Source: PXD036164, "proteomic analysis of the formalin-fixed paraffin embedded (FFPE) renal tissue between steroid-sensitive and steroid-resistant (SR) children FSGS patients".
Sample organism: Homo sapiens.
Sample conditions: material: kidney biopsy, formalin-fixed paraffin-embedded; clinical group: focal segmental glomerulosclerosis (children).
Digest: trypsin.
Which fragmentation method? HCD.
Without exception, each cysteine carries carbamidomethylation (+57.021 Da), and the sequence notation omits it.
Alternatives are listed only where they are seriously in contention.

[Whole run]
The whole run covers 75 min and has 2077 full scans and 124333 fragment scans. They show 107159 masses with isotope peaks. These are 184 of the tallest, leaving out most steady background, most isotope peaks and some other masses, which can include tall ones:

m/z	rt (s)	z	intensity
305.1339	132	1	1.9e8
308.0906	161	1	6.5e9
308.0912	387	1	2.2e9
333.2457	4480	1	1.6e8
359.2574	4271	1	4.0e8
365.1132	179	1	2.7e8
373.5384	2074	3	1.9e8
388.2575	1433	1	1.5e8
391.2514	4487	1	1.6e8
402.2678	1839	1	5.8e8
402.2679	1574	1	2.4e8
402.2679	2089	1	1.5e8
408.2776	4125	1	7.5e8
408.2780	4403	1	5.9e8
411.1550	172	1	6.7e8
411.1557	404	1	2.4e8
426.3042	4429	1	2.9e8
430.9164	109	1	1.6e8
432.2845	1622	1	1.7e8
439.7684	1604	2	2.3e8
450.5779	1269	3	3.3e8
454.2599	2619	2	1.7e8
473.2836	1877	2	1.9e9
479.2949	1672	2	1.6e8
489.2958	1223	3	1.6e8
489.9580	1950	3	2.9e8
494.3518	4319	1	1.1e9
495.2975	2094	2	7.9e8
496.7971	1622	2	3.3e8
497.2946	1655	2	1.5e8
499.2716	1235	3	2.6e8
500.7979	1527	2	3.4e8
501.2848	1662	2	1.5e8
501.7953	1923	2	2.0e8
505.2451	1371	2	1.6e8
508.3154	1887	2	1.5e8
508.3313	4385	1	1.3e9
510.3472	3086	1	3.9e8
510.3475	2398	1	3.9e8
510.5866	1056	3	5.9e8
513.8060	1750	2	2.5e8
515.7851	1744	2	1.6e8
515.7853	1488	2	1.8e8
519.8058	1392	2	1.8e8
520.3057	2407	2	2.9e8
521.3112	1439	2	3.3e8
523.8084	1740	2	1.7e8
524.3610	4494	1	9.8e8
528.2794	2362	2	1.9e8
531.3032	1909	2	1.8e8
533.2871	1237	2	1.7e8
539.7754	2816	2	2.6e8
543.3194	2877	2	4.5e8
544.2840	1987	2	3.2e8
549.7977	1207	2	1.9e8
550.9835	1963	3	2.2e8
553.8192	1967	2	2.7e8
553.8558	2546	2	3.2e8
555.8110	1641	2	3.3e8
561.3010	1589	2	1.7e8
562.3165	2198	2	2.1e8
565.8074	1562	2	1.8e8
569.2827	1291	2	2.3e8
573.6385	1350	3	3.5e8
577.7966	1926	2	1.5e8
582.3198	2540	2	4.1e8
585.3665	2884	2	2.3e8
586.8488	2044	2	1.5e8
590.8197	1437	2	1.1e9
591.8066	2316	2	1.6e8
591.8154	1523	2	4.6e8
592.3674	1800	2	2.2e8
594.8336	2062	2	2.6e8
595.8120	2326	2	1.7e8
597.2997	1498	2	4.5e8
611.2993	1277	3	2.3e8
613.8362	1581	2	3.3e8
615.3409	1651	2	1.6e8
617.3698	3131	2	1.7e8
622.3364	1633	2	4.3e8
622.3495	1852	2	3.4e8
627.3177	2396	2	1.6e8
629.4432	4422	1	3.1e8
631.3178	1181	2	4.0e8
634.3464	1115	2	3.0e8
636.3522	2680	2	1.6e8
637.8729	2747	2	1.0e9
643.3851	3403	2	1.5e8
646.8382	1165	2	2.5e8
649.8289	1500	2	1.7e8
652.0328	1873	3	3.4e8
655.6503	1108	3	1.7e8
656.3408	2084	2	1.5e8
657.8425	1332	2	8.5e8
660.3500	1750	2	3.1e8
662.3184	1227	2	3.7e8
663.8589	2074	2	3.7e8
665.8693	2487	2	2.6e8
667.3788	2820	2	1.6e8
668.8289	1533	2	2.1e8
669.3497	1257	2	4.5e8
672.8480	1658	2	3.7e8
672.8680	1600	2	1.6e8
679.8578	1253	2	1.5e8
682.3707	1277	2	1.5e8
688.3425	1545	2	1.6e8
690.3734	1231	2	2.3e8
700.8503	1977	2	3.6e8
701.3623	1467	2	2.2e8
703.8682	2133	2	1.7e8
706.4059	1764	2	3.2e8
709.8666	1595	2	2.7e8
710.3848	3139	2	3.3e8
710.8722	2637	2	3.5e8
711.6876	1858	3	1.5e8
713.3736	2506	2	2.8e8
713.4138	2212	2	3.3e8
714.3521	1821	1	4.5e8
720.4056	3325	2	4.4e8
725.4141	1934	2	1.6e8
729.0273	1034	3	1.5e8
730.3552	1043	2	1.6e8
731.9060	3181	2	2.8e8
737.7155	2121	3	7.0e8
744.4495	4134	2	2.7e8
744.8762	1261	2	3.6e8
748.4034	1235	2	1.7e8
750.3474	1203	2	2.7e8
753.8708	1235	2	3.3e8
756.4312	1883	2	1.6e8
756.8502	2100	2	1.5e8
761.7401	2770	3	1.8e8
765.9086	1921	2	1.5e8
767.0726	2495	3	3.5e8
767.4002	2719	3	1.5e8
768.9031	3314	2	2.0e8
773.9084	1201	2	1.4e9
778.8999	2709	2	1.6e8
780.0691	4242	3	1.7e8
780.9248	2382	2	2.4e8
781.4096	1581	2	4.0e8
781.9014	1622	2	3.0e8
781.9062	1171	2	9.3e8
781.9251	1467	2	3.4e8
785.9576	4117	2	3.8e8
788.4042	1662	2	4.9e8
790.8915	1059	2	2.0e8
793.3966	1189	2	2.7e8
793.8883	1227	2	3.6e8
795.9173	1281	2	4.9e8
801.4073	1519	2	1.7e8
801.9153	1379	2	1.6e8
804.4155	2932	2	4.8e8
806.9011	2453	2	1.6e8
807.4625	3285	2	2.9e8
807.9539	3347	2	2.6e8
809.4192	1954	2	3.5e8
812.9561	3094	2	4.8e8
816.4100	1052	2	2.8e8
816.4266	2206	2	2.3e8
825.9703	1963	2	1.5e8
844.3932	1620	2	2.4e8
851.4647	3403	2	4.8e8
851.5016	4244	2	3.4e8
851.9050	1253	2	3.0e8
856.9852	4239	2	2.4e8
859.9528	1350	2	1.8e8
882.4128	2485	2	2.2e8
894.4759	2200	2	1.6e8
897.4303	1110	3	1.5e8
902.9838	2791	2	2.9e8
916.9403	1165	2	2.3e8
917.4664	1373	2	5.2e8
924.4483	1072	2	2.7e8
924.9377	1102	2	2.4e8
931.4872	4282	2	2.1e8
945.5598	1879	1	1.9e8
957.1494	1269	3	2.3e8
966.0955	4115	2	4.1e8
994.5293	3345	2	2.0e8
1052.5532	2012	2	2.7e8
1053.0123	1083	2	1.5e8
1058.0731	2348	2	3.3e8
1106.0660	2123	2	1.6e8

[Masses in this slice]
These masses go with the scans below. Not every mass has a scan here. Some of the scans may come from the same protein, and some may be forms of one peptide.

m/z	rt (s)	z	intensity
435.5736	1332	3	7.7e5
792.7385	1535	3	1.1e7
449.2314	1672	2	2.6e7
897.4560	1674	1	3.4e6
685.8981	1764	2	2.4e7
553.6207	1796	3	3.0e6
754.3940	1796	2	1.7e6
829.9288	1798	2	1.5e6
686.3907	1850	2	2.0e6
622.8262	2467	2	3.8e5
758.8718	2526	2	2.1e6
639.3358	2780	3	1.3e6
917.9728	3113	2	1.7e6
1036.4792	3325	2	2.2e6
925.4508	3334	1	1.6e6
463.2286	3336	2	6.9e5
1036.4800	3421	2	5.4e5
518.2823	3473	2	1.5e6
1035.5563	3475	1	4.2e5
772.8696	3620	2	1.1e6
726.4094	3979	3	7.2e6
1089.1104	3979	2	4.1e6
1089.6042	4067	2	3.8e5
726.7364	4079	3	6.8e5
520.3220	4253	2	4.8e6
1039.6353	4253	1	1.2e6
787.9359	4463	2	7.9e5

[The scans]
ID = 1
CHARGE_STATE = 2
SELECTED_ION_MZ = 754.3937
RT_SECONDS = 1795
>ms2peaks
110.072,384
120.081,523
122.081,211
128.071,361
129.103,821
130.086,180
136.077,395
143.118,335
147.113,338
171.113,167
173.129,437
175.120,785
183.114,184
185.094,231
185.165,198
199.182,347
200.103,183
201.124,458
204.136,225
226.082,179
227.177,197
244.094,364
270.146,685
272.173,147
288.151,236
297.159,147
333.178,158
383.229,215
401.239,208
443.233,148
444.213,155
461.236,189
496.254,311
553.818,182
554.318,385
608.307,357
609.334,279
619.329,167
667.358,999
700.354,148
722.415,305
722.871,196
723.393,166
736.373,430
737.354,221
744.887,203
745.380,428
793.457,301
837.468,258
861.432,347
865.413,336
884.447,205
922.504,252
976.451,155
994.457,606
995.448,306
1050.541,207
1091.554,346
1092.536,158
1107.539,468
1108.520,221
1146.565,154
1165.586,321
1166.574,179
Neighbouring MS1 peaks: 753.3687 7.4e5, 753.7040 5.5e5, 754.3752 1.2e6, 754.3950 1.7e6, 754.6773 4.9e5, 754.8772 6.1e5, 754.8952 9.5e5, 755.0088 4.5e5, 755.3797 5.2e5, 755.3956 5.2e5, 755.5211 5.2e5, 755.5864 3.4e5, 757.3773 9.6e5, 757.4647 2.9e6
Ion assignments: imm F 120.081 | y1-H2O 129.103 | y1-NH3 130.086 | y1 147.113 | a2 173.129 | b2-H2O 183.114 | b2 201.124 | y2 204.136 | b3-H2O 270.146 | b3 288.151 | y3 333.178 | b4-H2O 383.229 | b4 401.239 | y4-NH3 444.213 | y4 461.236 | y5 608.307 | y6 736.373 | parent-H2O²⁺ 745.380 | y7 865.413 | y8-H2O 976.451 | y8 994.457 | y9 1107.539
Proposed sequence: ISSLLEEQFQQ(deam)GK
Est. probability: 98%
Protein: Small ribosomal subunit protein eS8 (RPS8, P62241)

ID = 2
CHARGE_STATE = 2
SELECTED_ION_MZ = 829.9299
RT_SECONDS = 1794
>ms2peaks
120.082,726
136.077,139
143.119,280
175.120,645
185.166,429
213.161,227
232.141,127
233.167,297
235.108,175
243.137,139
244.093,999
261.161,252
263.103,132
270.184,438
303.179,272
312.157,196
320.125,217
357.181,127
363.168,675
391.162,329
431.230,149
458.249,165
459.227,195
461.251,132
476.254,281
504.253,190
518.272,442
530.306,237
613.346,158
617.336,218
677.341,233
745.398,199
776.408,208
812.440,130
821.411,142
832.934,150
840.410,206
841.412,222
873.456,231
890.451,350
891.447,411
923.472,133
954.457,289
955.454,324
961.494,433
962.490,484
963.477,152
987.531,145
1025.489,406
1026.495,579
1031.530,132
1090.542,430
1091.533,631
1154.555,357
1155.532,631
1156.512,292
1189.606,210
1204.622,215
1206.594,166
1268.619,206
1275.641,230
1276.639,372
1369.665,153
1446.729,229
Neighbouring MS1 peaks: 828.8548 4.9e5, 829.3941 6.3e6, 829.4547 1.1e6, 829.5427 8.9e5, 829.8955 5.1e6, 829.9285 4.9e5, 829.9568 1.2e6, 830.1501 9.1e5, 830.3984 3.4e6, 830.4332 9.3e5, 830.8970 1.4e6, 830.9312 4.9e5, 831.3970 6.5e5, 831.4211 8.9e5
Ion assignments: imm F 120.082 | imm Y 136.077 | y1 175.120 | y2 232.141 | y3 303.179 | parent-NH3²⁺ 821.411 | b8 890.451 | y9 923.472 | y12 1206.594 | y13 1369.665
Proposed sequence: K(me)FYGPEGPYGVFAGR
Est. probability: 75%
Protein: Membrane-associated progesterone receptor component 1 (PGRMC1, O00264), if the peptide is right

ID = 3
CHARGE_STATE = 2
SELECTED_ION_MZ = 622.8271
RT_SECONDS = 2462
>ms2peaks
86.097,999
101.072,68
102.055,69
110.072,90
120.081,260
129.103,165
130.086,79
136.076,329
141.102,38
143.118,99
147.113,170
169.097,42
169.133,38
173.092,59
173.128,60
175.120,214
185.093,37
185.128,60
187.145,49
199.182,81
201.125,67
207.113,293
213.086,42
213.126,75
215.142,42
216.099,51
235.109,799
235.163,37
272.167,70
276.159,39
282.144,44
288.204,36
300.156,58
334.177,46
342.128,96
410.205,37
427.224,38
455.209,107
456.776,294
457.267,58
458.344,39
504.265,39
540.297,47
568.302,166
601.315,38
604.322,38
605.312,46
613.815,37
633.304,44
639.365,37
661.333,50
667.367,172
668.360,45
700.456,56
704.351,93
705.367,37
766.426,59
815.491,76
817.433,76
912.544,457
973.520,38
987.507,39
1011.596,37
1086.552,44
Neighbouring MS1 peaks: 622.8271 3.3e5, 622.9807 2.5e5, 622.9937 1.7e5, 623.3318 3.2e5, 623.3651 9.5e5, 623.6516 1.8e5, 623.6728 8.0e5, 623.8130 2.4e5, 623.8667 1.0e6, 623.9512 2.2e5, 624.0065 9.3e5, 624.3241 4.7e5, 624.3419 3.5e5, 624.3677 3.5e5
Ion assignments: imm L/I 86.097 | imm Q 101.072 | imm E 102.055 | y1-H2O 129.103 | y1-NH3 130.086 | y1 147.113 | a2 185.128 | b2 213.126 | y2 276.159 | b3-H2O 282.144 | b3 300.156 | b4-H2O 410.205 | y4 504.265 | parent-H2O²⁺ 613.815 | y5 633.304 | y6 704.351 | y7 817.433
Proposed sequence: (fo)-ALSQLAEVEEK
Est. probability: 70%
Protein: Sorting nexin-2 (SNX2, O60749) (or a close relative), if the peptide is right

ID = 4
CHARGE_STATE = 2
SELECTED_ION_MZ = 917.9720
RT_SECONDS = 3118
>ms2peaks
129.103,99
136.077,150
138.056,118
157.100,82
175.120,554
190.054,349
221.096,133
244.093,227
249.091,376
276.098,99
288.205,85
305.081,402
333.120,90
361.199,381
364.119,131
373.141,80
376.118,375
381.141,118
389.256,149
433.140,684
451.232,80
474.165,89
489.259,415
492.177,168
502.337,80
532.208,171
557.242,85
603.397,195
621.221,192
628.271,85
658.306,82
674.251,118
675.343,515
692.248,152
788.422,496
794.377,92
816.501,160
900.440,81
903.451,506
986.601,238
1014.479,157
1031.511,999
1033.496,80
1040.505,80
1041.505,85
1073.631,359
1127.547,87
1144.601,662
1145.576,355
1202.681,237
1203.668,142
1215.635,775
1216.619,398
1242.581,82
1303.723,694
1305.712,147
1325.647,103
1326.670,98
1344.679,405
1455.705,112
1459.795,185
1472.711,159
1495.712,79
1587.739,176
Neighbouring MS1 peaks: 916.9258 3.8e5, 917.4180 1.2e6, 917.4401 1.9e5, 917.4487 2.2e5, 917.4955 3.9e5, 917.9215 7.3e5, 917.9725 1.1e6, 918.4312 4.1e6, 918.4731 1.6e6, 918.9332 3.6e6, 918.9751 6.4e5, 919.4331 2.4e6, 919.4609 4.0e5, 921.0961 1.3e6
Ion assignments: y1 175.120 | b1 190.054 | internal-DAG 244.093 | y2 288.205 | b2 305.081 | b3 376.118 | y3 389.256 | b4 433.140 | y4 502.337 | b5 532.208 | y7 816.501 | y9 986.601 | y10 1073.631 | y11 1202.681 | y12 1303.723
Proposed sequence: (ac)-M(ox)DAGVTESGLNVTLTIR
Est. probability: 99%
Protein: Poly(rC)-binding protein 1 (PCBP1, Q15365)
Likely interfering peptide: M(ox)TDQEAIQDLWQWR (2+, m/z 918.43): b2 249.091 | y2 361.199 | b3 364.119 | y3 489.259 | b4 492.177 | b5 621.221 | y4 675.343 | y5 788.422 | y6 903.451 | y7 1031.511 | y9 1215.635 | y10 1344.679

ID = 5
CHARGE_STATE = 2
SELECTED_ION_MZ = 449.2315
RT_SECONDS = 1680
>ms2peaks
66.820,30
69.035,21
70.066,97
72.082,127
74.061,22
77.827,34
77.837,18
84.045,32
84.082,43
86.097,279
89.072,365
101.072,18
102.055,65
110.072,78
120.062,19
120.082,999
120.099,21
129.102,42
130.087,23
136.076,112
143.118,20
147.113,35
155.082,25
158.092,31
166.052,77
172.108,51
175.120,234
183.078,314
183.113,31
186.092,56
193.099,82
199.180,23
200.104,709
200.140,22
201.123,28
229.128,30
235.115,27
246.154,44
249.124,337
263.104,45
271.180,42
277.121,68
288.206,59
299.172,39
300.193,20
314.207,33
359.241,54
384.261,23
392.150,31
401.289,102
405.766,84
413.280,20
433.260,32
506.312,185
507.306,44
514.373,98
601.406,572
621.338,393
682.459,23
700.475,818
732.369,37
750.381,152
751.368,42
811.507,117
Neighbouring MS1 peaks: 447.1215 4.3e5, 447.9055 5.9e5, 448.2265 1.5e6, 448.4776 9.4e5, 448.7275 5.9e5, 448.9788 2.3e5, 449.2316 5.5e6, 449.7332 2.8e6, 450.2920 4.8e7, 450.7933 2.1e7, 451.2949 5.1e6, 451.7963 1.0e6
Ion assignments: imm E-H2O 84.045 | imm L/I 86.097 | imm E 102.055 | imm F 120.082 | y1-NH3 158.092 | y1 175.120 | y2-NH3 229.128 | y2 246.154 | a2 249.124 | b2 277.121 | y3 359.241 | b3 392.150 | y4 506.312 | y5 621.338 | y6-H2O 732.369 | y6 750.381
Proposed sequence: FEDFLAR
Est. probability: 99%
Protein: 2-oxoglutarate dehydrogenase-like, mitochondrial (OGDHL, Q9ULD0)

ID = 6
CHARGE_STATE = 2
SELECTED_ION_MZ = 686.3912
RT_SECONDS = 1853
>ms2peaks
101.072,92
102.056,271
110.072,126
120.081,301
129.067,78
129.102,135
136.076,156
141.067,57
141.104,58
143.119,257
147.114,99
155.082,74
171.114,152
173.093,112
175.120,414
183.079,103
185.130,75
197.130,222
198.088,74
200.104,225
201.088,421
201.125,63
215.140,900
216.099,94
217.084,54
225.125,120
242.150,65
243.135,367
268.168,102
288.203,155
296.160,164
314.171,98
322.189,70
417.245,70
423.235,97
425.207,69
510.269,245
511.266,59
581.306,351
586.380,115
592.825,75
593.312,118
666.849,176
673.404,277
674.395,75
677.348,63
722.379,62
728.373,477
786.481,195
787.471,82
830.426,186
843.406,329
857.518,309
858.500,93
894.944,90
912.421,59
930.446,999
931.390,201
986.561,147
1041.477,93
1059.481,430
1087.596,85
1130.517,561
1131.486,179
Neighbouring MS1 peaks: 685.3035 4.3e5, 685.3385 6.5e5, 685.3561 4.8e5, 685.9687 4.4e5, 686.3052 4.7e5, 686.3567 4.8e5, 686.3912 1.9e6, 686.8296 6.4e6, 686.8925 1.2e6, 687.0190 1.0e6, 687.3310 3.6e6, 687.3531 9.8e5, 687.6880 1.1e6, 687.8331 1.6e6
Ion assignments: a2 143.119 | b2 171.114 | y1 175.120 | y2 288.203 | y12-NH3²⁺ 592.825 | y7 673.404 | y8 786.481 | b9 843.406 | y9 857.518 | y10 986.561 | y11 1087.596
Proposed sequence: AVNTQ(deam)ALSGAGILR
Est. probability: 98%
Protein: Sorting nexin-2 (SNX2, O60749)

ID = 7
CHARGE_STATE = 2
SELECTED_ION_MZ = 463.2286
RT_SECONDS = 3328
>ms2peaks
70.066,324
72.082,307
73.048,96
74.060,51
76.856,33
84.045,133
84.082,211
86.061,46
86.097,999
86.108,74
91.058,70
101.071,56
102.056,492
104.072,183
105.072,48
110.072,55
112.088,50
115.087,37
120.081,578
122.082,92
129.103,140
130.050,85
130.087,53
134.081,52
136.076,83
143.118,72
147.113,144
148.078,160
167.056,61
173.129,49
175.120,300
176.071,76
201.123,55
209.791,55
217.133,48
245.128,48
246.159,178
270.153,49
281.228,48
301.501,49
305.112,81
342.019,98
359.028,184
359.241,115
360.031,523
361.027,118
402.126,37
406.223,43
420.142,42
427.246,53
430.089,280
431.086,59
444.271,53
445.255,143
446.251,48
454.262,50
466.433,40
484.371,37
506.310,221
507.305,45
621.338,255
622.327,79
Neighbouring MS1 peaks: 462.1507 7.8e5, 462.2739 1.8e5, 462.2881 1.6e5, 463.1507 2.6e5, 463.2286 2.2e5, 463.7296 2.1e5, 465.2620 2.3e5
Compared with scan 5, this peptide measures about 27.99 Da heavier. The peaks in common include scan 5's y1, y2, y3, y4 and y5. Shifted by that mass: that scan's b2 to 305.112, b3 to 420.142.
Ion assignments: imm E-H2O 84.045 | imm L/I 86.097 | imm E 102.056 | imm R-NH3 112.088 | imm F 120.081 | a1 148.078 | y1 175.120 | b1 176.071 | y2 246.159 | b2 305.112 | y3 359.241 | b3-H2O 402.126 | b3 420.142 | y4 506.310 | y5 621.338
Proposed sequence: (fo)-FEDFLAR
Est. probability: 85%
Protein: 2-oxoglutarate dehydrogenase-like, mitochondrial (OGDHL, Q9ULD0)

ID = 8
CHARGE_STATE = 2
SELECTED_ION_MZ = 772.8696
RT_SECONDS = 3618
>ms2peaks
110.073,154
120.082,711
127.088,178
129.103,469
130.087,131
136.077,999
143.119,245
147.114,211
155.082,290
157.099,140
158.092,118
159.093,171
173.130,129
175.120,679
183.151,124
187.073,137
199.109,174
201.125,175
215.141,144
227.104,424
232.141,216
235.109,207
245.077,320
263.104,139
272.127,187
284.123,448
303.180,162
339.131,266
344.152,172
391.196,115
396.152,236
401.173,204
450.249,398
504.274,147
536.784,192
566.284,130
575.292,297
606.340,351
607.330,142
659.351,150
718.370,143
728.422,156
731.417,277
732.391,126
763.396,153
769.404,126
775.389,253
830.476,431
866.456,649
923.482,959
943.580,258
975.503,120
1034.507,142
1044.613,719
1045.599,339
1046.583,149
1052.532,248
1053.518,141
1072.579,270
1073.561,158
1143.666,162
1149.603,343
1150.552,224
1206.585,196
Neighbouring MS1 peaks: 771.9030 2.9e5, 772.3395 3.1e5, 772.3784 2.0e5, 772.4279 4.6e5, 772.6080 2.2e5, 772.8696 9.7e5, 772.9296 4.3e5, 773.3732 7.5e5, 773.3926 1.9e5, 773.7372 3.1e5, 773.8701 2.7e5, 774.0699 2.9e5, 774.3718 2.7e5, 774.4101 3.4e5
Ion assignments: imm F 120.082 | internal-GP-CO 127.088 | internal-GV-CO 129.103 | imm Y 136.077 | internal-GP 155.082 | internal-GV 157.099 | y1-NH3 158.092 | y1 175.120 | internal-EG 187.073 | internal-PE-CO 199.109 | internal-PE 227.104 | y2 232.141 | internal-GPE 284.123 | y3 303.180 | y4 450.249 | y11-H2O²⁺ 566.284 | y11²⁺ 575.292 | y6 606.340 | y7 769.404 | y8 866.456 | y9 923.482 | y10-H2O 1034.507 | y10 1052.532 | y12 1206.585
Proposed sequence: (fo)-FYGPEGPYGVFAGR
Est. probability: 85%
Protein: Membrane-associated progesterone receptor component 1 (PGRMC1, O00264)

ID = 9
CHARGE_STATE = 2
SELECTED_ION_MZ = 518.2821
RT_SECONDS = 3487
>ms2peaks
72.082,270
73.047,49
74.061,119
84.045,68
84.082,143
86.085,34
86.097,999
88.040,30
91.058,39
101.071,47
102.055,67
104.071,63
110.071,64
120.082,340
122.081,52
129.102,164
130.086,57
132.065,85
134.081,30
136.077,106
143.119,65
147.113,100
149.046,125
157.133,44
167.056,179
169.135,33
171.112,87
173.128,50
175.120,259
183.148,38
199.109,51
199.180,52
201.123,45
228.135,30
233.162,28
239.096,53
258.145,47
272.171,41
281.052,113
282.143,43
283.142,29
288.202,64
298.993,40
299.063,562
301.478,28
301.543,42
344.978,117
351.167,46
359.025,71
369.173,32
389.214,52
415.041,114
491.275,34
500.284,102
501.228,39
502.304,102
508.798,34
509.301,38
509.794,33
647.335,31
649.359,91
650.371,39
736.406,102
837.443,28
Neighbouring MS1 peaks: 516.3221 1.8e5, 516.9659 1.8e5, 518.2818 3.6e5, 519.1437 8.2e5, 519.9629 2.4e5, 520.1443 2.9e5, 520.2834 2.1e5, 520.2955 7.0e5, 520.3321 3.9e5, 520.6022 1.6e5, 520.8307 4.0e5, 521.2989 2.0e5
Ion assignments: imm V 72.082 | imm T 74.061 | imm L/I 86.097 | imm D 88.040 | imm F 120.082 | a2 171.112 | y1 175.120 | b2 199.109 | b3-H2O 282.143 | b4-H2O 369.173 | y3 389.214 | y4 502.304 | b6 647.335 | y5 649.359 | y6 736.406 | y7 837.443
Proposed sequence: (fo)-GITSFLVDR
Est. probability: 85%
Protein: Short/branched chain specific acyl-CoA dehydrogenase, mitochondrial (ACADSB, P45954)

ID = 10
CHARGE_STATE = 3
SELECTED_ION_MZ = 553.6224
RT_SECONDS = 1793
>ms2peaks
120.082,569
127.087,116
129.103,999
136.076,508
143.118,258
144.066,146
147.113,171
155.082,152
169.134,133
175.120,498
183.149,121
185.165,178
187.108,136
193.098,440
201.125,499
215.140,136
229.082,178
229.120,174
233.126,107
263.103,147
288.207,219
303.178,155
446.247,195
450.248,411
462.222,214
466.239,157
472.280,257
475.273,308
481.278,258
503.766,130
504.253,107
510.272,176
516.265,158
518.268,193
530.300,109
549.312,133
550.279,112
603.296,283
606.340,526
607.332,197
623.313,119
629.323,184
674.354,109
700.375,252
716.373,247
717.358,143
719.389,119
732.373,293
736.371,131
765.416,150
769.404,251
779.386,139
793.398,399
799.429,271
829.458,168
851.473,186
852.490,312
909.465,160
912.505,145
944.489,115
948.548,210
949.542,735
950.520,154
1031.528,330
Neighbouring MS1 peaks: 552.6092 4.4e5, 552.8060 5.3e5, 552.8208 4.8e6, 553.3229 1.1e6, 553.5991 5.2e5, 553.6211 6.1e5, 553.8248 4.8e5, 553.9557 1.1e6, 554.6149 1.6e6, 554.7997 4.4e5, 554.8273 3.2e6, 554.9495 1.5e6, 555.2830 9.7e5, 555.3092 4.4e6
Relative to scan 8, the neutral mass is about 114.12 Da heavier. The peaks in common include that scan's y1, y3, y4, y6 and y7.
Ion assignments: imm F 120.082 | imm Y 136.076 | y1 175.120 | y3 303.178 | y4 450.248 | b4 510.272 | y5 549.312 | y6 606.340 | b5 607.332 | b6 736.371 | y7 769.404 | b7 793.398
Proposed sequence: K(me)FYGPEGPYGVFAGR
Est. probability: 65%
Could also be: KFYGPE(me)GPYGVFAGR 5%
The site of the modification is ambiguous.
Protein: Membrane-associated progesterone receptor component 1 (PGRMC1, O00264), if the peptide is right

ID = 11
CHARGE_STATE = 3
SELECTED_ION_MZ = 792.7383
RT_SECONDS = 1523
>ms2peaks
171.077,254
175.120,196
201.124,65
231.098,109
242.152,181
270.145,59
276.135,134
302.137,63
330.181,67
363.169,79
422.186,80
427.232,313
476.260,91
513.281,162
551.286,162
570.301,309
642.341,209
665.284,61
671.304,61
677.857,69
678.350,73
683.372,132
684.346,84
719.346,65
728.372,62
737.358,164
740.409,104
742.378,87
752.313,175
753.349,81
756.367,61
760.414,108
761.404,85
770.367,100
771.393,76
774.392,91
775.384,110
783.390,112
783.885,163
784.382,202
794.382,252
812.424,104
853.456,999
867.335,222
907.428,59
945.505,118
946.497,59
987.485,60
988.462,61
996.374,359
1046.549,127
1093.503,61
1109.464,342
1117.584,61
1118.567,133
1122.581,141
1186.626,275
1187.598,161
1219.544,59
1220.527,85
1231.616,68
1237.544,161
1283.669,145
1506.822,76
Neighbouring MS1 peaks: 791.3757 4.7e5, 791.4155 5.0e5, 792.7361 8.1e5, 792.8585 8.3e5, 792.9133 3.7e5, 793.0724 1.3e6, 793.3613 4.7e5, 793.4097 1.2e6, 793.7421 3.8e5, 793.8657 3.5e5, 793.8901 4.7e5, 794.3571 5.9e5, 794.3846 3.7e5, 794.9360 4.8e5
Ion assignments: no ion series assigned
Proposed sequence: no reliable match

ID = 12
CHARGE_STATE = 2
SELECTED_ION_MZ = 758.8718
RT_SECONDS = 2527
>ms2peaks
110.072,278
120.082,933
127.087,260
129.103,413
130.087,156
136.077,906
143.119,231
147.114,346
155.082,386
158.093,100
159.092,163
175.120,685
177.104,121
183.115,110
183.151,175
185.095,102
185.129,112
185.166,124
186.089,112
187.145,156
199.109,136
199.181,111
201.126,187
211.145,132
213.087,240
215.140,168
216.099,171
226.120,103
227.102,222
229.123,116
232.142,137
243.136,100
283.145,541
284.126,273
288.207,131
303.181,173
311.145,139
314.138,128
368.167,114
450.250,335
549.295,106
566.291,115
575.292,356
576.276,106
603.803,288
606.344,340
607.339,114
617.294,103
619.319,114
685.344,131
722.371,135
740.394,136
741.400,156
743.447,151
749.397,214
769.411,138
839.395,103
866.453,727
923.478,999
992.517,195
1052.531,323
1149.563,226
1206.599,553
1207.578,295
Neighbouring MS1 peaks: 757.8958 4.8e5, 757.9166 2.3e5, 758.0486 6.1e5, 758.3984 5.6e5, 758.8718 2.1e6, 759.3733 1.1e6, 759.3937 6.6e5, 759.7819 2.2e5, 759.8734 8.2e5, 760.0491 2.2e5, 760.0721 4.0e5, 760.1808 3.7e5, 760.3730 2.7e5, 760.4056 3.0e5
Relative to scan 8, the neutral mass is about 28.00 Da lighter. Shared peaks include that scan's y4, y6, y7, y8, y9, y10, y11²⁺ and y12.
Ion assignments: imm F 120.082 | internal-GP-CO 127.087 | imm Y 136.077 | internal-GP 155.082 | y1-NH3 158.093 | y1 175.120 | internal-PE-CO 199.109 | internal-PE 227.102 | y2 232.142 | a2 283.145 | internal-GPE 284.126 | y3 303.181 | b2 311.145 | b3 368.167 | y4 450.250 | y11-H2O²⁺ 566.291 | y11²⁺ 575.292 | y12²⁺ 603.803 | y6 606.344 | y13²⁺ 685.344 | y7 769.411 | y8 866.453 | y9 923.478 | y10 1052.531 | y11 1149.563 | y12 1206.599
Proposed sequence: FYGPEGPYGVFAGR
Est. probability: 99%
Protein: Membrane-associated progesterone receptor component 1 (PGRMC1, O00264)

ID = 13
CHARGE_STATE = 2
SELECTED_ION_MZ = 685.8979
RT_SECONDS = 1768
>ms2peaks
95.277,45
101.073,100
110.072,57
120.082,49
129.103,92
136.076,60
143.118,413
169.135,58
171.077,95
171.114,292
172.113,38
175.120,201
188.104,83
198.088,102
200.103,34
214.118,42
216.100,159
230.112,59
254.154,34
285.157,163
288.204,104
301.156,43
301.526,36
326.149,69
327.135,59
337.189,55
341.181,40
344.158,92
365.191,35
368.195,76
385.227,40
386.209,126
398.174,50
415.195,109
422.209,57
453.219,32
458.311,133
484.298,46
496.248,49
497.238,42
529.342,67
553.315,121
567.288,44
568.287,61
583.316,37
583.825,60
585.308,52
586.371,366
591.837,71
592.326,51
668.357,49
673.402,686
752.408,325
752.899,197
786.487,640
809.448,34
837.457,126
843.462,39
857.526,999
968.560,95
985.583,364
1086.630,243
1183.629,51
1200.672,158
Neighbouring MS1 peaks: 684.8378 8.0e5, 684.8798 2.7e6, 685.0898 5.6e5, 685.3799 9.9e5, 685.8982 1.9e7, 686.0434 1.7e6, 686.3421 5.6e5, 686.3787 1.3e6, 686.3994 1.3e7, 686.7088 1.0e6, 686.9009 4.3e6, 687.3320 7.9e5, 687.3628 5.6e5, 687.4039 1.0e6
Against scan 6, this peptide measures about 0.99 Da lighter. The peaks in common include scan 6's b2, y1, y2, y7, y8 and y9. Shifted by that mass: that scan's y10 to 985.583, y11 to 1086.630.
Ion assignments: imm Q 101.073 | a2 143.118 | b2 171.114 | y1 175.120 | internal-NT-CO 188.104 | internal-NT-H2O 198.088 | internal-QA 200.103 | internal-VN 214.118 | internal-NT 216.100 | b3 285.157 | y2 288.204 | internal-NTQ-H2O 326.149 | internal-NTQ 344.158 | b4-H2O 368.195 | b4 386.209 | internal-NTQA 415.195 | y4 458.311 | b5-H2O 496.248 | b5-NH3 497.238 | y5 529.342 | b6-H2O 567.288 | b6 585.308 | y6 586.371 | y12-H2O²⁺ 591.837 | y12-NH3²⁺ 592.326 | y7 673.402 | y8 786.487 | y9 857.526 | y10-NH3 968.560 | y10 985.583 | y11 1086.630 | y12 1200.672
Proposed sequence: AVNTQALSGAGILR
Est. probability: 99%
Protein: Sorting nexin-2 (SNX2, O60749)

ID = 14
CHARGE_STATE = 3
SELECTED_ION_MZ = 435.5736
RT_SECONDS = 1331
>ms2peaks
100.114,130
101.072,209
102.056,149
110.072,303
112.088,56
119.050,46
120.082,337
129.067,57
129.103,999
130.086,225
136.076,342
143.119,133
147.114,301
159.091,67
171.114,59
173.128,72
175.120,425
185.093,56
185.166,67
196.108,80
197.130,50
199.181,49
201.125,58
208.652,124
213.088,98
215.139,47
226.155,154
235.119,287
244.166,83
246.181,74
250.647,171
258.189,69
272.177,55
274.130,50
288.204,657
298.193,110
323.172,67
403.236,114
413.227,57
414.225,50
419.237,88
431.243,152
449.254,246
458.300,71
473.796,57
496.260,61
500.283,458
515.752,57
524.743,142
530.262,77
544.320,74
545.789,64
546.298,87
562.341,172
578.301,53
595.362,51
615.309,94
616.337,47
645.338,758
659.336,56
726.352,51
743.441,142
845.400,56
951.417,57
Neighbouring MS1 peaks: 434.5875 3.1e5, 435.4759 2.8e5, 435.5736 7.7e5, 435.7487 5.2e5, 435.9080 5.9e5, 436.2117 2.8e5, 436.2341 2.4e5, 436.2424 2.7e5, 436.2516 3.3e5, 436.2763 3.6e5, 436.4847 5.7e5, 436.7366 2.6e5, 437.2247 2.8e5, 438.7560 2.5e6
Ion assignments: imm Q 101.072 | imm H 110.072 | imm R-NH3 112.088 | y1 175.120 | b2 235.119 | y4²⁺ 250.647 | y2 288.204 | y3 403.236 | b4-H2O 431.243 | b4 449.254 | y4 500.283 | b5-H2O 544.320 | b5 562.341 | y5 615.309 | y6-NH3 726.352
Proposed sequence: HPTLLQDPDLR
Est. probability: 99%
Protein: Sorting nexin-2 (SNX2, O60749)

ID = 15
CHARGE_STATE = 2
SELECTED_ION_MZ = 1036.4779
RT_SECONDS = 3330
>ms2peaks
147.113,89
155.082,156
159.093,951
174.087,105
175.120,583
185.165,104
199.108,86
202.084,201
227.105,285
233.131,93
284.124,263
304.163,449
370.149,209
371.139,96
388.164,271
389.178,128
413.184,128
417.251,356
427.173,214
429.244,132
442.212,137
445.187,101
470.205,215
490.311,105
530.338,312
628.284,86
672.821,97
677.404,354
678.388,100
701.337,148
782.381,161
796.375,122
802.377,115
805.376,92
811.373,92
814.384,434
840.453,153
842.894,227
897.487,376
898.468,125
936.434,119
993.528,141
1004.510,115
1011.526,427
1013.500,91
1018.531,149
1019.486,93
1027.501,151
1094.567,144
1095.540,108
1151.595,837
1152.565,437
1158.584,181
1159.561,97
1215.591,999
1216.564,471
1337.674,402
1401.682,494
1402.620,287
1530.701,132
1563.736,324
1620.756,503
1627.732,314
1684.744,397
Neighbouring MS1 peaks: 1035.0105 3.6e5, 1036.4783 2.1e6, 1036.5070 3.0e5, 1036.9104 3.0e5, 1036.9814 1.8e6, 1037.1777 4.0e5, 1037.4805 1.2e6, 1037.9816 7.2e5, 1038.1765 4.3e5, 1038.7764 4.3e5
Ion assignments: internal-GP 155.082 | imm W 159.093 | a2 174.087 | y1 175.120 | internal-PQ(deam)-CO 199.108 | b2 202.084 | internal-PQ(deam) 227.105 | internal-GPQ(deam) 284.124 | y2 304.163 | b3-H2O 370.149 | b3-NH3 371.139 | b3 388.164 | internal-PQ(deam)W 413.184 | y3 417.251 | b4-H2O 427.173 | b4 445.187 | internal-WGPQ(deam) 470.205 | y4 530.338 | y5 677.404 | y11²⁺ 701.337 | y13-H2O²⁺ 805.376 | y13²⁺ 814.384 | y6 840.453 | y14²⁺ 842.894 | y7 897.487 | y8-H2O 993.528 | y8 1011.526 | y9-CH4SO 1094.567 | y10-CH4SO 1151.595 | y9 1158.584 | y10 1215.591 | y11-CH4SO 1337.674 | y11 1401.682 | y12 1530.701 | y13 1627.732
Proposed sequence: NSWGPQ(deam)WGM(ox)NGYFLIER
Est. probability: 99%
Protein: Pro-cathepsin H (CTSH, P09668)

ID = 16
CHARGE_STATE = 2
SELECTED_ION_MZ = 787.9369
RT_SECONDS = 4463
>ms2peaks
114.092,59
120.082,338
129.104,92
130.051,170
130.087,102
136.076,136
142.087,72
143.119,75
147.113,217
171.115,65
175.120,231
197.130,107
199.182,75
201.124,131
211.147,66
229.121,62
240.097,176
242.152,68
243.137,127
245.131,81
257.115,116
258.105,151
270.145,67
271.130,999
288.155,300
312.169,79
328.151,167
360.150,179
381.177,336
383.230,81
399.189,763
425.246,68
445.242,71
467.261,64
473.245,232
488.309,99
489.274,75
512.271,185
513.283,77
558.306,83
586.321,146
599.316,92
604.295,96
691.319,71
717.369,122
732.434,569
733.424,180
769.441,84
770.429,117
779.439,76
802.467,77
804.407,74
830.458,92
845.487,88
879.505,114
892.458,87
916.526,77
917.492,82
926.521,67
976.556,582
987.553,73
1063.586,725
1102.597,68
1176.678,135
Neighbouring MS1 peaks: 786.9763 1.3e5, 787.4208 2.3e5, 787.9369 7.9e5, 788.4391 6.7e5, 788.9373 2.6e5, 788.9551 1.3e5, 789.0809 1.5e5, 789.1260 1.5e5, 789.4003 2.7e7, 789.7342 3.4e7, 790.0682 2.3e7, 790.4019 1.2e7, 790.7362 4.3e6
Ion assignments: a1 114.092 | imm F 120.082 | y1-H2O 129.104 | y1-NH3 130.087 | b1 142.087 | y1 147.113 | internal-IS 201.124 | internal-DL 229.121 | internal-QI 242.152 | a2 243.137 | internal-PF 245.131 | b2 271.130 | b3-H2O 381.177 | b3 399.189 | internal-PFDL 473.245 | y4 488.309 | internal-FDLI 489.274 | b4 512.271 | internal-PFPFDL 717.369 | y6 732.434 | y7 879.505 | y8 976.556 | y9 1063.586 | y10 1176.678
Proposed sequence: (fo)-LEQISPFPFDLIK
Est. probability: 85%
Protein: 2-oxoglutarate dehydrogenase-like, mitochondrial (OGDHL, Q9ULD0)

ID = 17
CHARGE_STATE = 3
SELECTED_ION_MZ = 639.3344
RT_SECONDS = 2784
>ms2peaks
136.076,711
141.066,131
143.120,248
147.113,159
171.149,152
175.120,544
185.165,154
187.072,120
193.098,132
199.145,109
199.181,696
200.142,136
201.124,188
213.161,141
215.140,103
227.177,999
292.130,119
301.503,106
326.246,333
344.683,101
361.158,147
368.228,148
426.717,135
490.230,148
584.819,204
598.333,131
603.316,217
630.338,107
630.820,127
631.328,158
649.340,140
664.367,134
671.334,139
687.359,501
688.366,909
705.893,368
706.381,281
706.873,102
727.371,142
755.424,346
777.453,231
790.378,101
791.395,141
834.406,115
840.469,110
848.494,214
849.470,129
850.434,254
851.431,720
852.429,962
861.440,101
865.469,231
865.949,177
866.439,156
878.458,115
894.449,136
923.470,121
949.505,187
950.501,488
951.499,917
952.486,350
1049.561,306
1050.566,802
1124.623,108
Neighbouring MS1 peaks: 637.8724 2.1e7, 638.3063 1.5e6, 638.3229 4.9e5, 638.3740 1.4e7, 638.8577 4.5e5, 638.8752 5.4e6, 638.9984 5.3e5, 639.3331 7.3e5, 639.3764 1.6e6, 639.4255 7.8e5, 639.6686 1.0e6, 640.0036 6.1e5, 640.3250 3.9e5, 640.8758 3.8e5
Ion assignments: imm Y 136.076 | y1 175.120 | b2 187.072 | y9²⁺ 584.819 | y4 598.333 | y10²⁺ 649.340 | y11²⁺ 705.893 | y5 727.371 | y12²⁺ 755.424 | y6 840.469 | y14²⁺ 865.469 | y7-H2O 951.499 | y7-NH3 952.486
Proposed sequence: ADGYVLEGK(me)ELEFYLR
Est. probability: 75%
Could also be: ADGYVLEGKE(me)LEFYLR 5%
The site of the modification is ambiguous.
Protein: Small ribosomal subunit protein eS8 (RPS8, P62241)

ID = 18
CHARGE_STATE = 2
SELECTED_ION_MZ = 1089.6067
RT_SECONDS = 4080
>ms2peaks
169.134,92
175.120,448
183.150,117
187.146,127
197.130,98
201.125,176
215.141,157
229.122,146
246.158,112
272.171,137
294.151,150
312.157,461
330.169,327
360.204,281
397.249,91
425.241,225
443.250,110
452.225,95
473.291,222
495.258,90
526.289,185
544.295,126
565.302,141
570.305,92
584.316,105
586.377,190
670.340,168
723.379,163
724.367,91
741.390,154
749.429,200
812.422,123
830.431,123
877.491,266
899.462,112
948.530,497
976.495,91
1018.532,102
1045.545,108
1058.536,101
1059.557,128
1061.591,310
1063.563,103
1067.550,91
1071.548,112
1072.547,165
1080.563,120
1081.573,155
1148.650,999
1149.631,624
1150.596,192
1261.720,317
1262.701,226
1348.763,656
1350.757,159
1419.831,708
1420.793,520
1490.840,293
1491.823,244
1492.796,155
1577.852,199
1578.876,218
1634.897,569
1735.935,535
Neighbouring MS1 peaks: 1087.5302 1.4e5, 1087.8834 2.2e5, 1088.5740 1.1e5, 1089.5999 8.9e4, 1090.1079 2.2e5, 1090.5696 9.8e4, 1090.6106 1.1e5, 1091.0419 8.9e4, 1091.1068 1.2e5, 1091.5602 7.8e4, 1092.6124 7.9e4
Ion assignments: y1 175.120 | internal-TI-CO 187.146 | internal-TI-H2O 197.130 | a2 201.125 | internal-TI 215.141 | b2 229.122 | y2 246.158 | b3-H2O 312.157 | b3 330.169 | y3 360.204 | b4-H2O 425.241 | b4 443.250 | y4 473.291 | b5-H2O 526.289 | b5 544.295 | y5 586.377 | b7-H2O 670.340 | b8-H2O 741.390 | y6 749.429 | b9-H2O 812.422 | b9 830.431 | y7 877.491 | b10-H2O 899.462 | y8 948.530 | y9 1061.591 | y10 1148.650 | y11 1261.720 | y12 1348.763 | y14 1490.840 | y15 1577.852 | y16 1634.897 | y17 1735.935
Proposed sequence: Q(deam)VTITGSAASISLAQYLINAR
Est. probability: 99%
Protein: Poly(rC)-binding protein 1 (PCBP1, Q15365)

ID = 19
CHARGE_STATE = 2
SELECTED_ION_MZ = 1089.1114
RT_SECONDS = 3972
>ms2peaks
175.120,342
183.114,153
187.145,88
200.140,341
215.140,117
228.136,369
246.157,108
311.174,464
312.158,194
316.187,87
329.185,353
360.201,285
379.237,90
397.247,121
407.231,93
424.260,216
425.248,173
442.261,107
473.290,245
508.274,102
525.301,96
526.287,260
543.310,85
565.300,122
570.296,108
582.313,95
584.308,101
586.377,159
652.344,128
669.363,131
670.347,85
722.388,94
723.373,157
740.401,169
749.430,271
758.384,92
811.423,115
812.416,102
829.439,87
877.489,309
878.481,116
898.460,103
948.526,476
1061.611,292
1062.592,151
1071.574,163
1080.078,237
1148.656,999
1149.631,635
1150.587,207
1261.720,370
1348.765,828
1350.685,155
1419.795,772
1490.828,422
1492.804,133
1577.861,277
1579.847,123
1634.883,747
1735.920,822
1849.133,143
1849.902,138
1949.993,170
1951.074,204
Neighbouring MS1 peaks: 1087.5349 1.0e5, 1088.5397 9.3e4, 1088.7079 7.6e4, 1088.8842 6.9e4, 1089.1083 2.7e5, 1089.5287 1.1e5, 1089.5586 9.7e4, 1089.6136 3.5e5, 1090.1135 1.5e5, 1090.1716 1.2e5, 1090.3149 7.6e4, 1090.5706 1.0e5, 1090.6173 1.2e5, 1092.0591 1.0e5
Compared with scan 18, this peptide measures about 0.99 Da lighter. Shared peaks include scan 18's y9, y10, y11, y12, y14, y15, y16 and y17. Shifted by that mass: scan 18's b2 to 228.136, b3 to 329.185, b4 to 442.261, b5 to 543.310, b9 to 829.439.
Ion assignments: y1 175.120 | internal-TI-CO 187.145 | a2 200.140 | internal-TI 215.140 | b2 228.136 | y2 246.157 | b3-H2O 311.174 | b3-NH3 312.158 | internal-TIT 316.187 | b3 329.185 | y3 360.201 | b4-H2O 424.260 | b4 442.261 | y4 473.290 | b5-H2O 525.301 | b5-NH3 526.287 | b5 543.310 | y5 586.377 | b7-H2O 669.363 | b7-NH3 670.347 | b8-H2O 740.401 | y6 749.430 | b9-H2O 811.423 | b9-NH3 812.416 | b9 829.439 | y7 877.489 | b10-H2O 898.460 | y8 948.526 | y9 1061.611 | parent-H2O²⁺ 1080.078 | y10 1148.656 | y11 1261.720 | y12 1348.765 | y13 1419.795 | y14 1490.828 | y15 1577.861 | y16 1634.883 | y17 1735.920
Proposed sequence: QVTITGSAASISLAQYLINAR
Est. probability: 99%
Protein: Poly(rC)-binding protein 1 (PCBP1, Q15365)

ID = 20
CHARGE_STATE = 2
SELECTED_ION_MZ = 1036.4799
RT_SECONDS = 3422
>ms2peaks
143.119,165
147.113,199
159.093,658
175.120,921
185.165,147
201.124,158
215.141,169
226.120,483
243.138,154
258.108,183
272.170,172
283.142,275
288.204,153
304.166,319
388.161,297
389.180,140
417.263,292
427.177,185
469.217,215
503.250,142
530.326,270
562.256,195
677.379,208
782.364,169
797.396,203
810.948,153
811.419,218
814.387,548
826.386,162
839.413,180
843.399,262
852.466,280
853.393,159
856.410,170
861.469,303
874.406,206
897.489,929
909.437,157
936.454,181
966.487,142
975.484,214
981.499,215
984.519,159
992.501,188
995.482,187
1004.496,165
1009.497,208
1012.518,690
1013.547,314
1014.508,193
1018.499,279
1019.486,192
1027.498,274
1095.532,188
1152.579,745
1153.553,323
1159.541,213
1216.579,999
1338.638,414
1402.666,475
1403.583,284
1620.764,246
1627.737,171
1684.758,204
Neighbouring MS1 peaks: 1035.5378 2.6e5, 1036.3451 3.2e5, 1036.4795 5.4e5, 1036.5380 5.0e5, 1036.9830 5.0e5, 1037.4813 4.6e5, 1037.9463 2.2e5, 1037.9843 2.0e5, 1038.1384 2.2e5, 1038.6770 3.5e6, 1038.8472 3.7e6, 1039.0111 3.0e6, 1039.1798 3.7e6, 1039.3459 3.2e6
The same precursor as scan 15, but 2 min later. A modification may sit on another residue here, which would move the fragments between the two sites. Shared peaks include that scan's b3, y1, y2, y4, y7, y13 and y13²⁺.
Ion assignments: imm W 159.093 | y1 175.120 | internal-GPQ 283.142 | y2 304.166 | b3 388.161 | b4-H2O 427.177 | y4 530.326 | y13²⁺ 814.387 | y7 897.489 | y8-NH3 995.482 | y8 1012.518 | y10-CH4SO 1152.579 | y9 1159.541 | y10 1216.579 | y11 1402.666 | y13 1627.737 | y14 1684.758
Proposed sequence: NSWGPQWGM(ox)N(deam)GYFLIER
Est. probability: 99%
Protein: Pro-cathepsin H (CTSH, P09668)

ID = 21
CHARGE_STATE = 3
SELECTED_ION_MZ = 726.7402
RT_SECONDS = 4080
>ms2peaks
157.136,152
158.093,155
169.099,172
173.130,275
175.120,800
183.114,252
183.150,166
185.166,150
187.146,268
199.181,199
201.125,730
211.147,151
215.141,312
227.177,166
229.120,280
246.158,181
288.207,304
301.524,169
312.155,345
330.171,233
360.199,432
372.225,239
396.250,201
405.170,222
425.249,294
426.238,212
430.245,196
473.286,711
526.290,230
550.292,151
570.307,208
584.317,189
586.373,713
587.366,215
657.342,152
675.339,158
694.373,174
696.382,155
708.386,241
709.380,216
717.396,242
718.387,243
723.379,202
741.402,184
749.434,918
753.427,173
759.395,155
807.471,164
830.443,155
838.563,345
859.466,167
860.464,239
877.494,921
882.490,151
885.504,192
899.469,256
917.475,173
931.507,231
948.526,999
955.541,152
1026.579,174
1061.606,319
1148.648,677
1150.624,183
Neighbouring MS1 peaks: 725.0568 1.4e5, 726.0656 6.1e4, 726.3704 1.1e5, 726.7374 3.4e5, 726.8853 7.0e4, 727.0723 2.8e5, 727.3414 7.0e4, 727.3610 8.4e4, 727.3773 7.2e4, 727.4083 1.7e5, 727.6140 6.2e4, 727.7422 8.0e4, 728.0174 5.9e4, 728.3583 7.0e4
Same neutral mass as scan 18, at another charge and at about the same time. Shared peaks include that scan's y3, y4, y5, y6, y7, y8, y9 and y10.
Ion assignments: y1-NH3 158.093 | y1 175.120 | internal-TI-CO 187.146 | internal-LI-CO 199.181 | a2 201.125 | internal-TI 215.141 | internal-LI 227.177 | b2 229.120 | y2 246.158 | b3-H2O 312.155 | b3 330.171 | y3 360.199 | b4-H2O 425.249 | y4 473.286 | b5-H2O 526.290 | y5 586.373 | y6 749.434 | b8 759.395 | b9 830.443 | y17-H2O²⁺ 859.466 | y7-NH3 860.464 | y7 877.494 | b10-H2O 899.469 | b10 917.475 | y8-NH3 931.507 | y8 948.526 | y9 1061.606 | y10 1148.648
Proposed sequence: Q(deam)VTITGSAASISLAQYLINAR
Est. probability: 99%
Protein: Poly(rC)-binding protein 1 (PCBP1, Q15365)

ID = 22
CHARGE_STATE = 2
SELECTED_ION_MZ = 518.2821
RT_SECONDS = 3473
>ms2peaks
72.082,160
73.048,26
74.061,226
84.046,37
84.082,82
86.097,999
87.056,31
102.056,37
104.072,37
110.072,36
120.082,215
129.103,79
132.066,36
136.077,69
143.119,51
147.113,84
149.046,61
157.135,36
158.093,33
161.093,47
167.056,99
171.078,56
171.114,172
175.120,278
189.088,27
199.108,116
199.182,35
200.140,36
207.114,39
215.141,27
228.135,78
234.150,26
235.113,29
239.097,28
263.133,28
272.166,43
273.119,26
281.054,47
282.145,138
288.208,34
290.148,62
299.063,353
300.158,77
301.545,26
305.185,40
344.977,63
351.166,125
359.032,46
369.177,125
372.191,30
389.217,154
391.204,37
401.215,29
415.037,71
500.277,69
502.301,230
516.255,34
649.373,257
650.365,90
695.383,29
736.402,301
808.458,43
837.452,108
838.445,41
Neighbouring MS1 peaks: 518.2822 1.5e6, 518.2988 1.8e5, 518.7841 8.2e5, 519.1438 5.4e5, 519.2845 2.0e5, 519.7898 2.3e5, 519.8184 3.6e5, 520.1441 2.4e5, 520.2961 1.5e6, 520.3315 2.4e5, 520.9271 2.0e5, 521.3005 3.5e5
The same precursor as scan 9 and at about the same time. Shared peaks include scan 9's b2, y1, y3, y4, y5, y6 and y7.
Ion assignments: imm V 72.082 | imm T 74.061 | imm L/I 86.097 | imm F 120.082 | y1-NH3 158.093 | internal-TS-CO 161.093 | internal-TS-H2O 171.078 | a2 171.114 | y1 175.120 | internal-TS 189.088 | b2 199.108 | internal-IT 215.141 | a3 272.166 | y2-NH3 273.119 | b3-H2O 282.145 | y2 290.148 | b3 300.158 | b4-H2O 369.177 | y3-NH3 372.191 | y3 389.217 | y4 502.301 | y5 649.373 | y6 736.402 | y7 837.452
Proposed sequence: (fo)-GITSFLVDR
Est. probability: 90%
Protein: Short/branched chain specific acyl-CoA dehydrogenase, mitochondrial (ACADSB, P45954)

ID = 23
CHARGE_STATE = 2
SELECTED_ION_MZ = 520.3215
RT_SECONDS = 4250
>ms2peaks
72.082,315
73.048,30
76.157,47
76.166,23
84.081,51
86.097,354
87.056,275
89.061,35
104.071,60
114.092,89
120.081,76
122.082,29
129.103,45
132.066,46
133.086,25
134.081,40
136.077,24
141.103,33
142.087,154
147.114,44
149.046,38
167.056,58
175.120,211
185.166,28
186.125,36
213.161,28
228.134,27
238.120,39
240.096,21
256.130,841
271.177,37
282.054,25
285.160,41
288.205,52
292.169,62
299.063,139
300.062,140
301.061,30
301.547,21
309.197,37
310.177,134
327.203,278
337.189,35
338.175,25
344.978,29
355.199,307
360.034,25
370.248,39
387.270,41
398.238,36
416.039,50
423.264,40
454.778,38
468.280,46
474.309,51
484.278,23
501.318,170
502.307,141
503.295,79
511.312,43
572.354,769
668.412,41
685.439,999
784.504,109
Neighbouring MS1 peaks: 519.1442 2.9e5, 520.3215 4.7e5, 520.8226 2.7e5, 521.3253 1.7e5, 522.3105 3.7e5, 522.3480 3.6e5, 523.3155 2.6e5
Ion assignments: imm V 72.082 | imm L/I 86.097 | imm N 87.056 | a1 114.092 | b1 142.087 | y1 175.120 | internal-VL-CO 185.166 | internal-VL 213.161 | a2 228.134 | b2-H2O 238.120 | b2 256.130 | y2-NH3 271.177 | y2 288.205 | a3 327.203 | b3-H2O 337.189 | b3-NH3 338.175 | b3 355.199 | y3-NH3 370.248 | y3 387.270 | b4 468.280 | y4 501.318 | parent-H2O²⁺ 511.312 | y5 572.354 | y6-NH3 668.412 | y6 685.439 | y7 784.504
Proposed sequence: (fo)-LNVLANVIR
Est. probability: 85%
Protein: 2-oxoglutarate dehydrogenase-like, mitochondrial (OGDHL, Q9ULD0) (or a close relative)

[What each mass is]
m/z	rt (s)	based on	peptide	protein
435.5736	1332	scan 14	HPTLLQDPDLR	SNX2
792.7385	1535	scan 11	no label	-
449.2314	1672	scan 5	FEDFLAR	OGDHL
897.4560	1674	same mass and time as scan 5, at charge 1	FEDFLAR	OGDHL
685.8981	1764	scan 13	AVNTQALSGAGILR	SNX2
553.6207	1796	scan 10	K(me)FYGPEGPYGVFAGR (uncertain)	PGRMC1, if the peptide is right
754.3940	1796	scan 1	ISSLLEEQFQQ(deam)GK	RPS8
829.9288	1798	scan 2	K(me)FYGPEGPYGVFAGR (uncertain)	PGRMC1, if the peptide is right
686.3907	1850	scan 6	AVNTQ(deam)ALSGAGILR	SNX2
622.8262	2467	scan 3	(fo)-ALSQLAEVEEK (uncertain)	SNX2 (or a close relative), if the peptide is right
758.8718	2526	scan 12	FYGPEGPYGVFAGR	PGRMC1
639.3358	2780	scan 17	ADGYVLEGK(me)ELEFYLR (site uncertain)	RPS8
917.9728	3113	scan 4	(ac)-M(ox)DAGVTESGLNVTLTIR	PCBP1
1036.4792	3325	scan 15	NSWGPQ(deam)WGM(ox)NGYFLIER	CTSH
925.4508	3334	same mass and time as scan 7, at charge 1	(fo)-FEDFLAR	OGDHL
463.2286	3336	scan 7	(fo)-FEDFLAR	OGDHL
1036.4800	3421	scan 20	NSWGPQWGM(ox)N(deam)GYFLIER	CTSH
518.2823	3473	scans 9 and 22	(fo)-GITSFLVDR	ACADSB
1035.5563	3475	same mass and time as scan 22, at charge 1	(fo)-GITSFLVDR	ACADSB
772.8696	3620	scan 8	(fo)-FYGPEGPYGVFAGR	PGRMC1
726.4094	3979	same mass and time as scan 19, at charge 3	QVTITGSAASISLAQYLINAR	PCBP1
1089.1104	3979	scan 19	QVTITGSAASISLAQYLINAR	PCBP1
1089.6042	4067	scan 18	Q(deam)VTITGSAASISLAQYLINAR	PCBP1
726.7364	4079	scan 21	Q(deam)VTITGSAASISLAQYLINAR	PCBP1
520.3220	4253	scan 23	(fo)-LNVLANVIR	OGDHL (or a close relative)
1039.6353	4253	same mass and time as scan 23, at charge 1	(fo)-LNVLANVIR	OGDHL (or a close relative)
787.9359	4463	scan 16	(fo)-LEQISPFPFDLIK	OGDHL

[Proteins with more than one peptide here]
- Scans 1 and 17: 2 peptides of Small ribosomal subunit protein eS8 (RPS8, P62241). These scans cover residues 158-170 and 185-200 of its 208 residues.
- Scans 4, 18, 19 and 21: 2 peptides of Poly(rC)-binding protein 1 (PCBP1, Q15365). These scans cover residues 1-17 and 326-346 of its 356 residues.
- Scans 5, 7, 16 and 23: 3 peptides of 2-oxoglutarate dehydrogenase-like, mitochondrial (OGDHL, Q9ULD0). These scans cover residues 251-257, 302-310 and 916-928 of its 1010 residues. 1 of the peptides could also come from a close relative.
- Scans 6, 13 and 14: 2 peptides of Sorting nexin-2 (SNX2, O60749). These scans cover residues 249-259 and 270-283 of its 519 residues. Scan 3 may belong here too.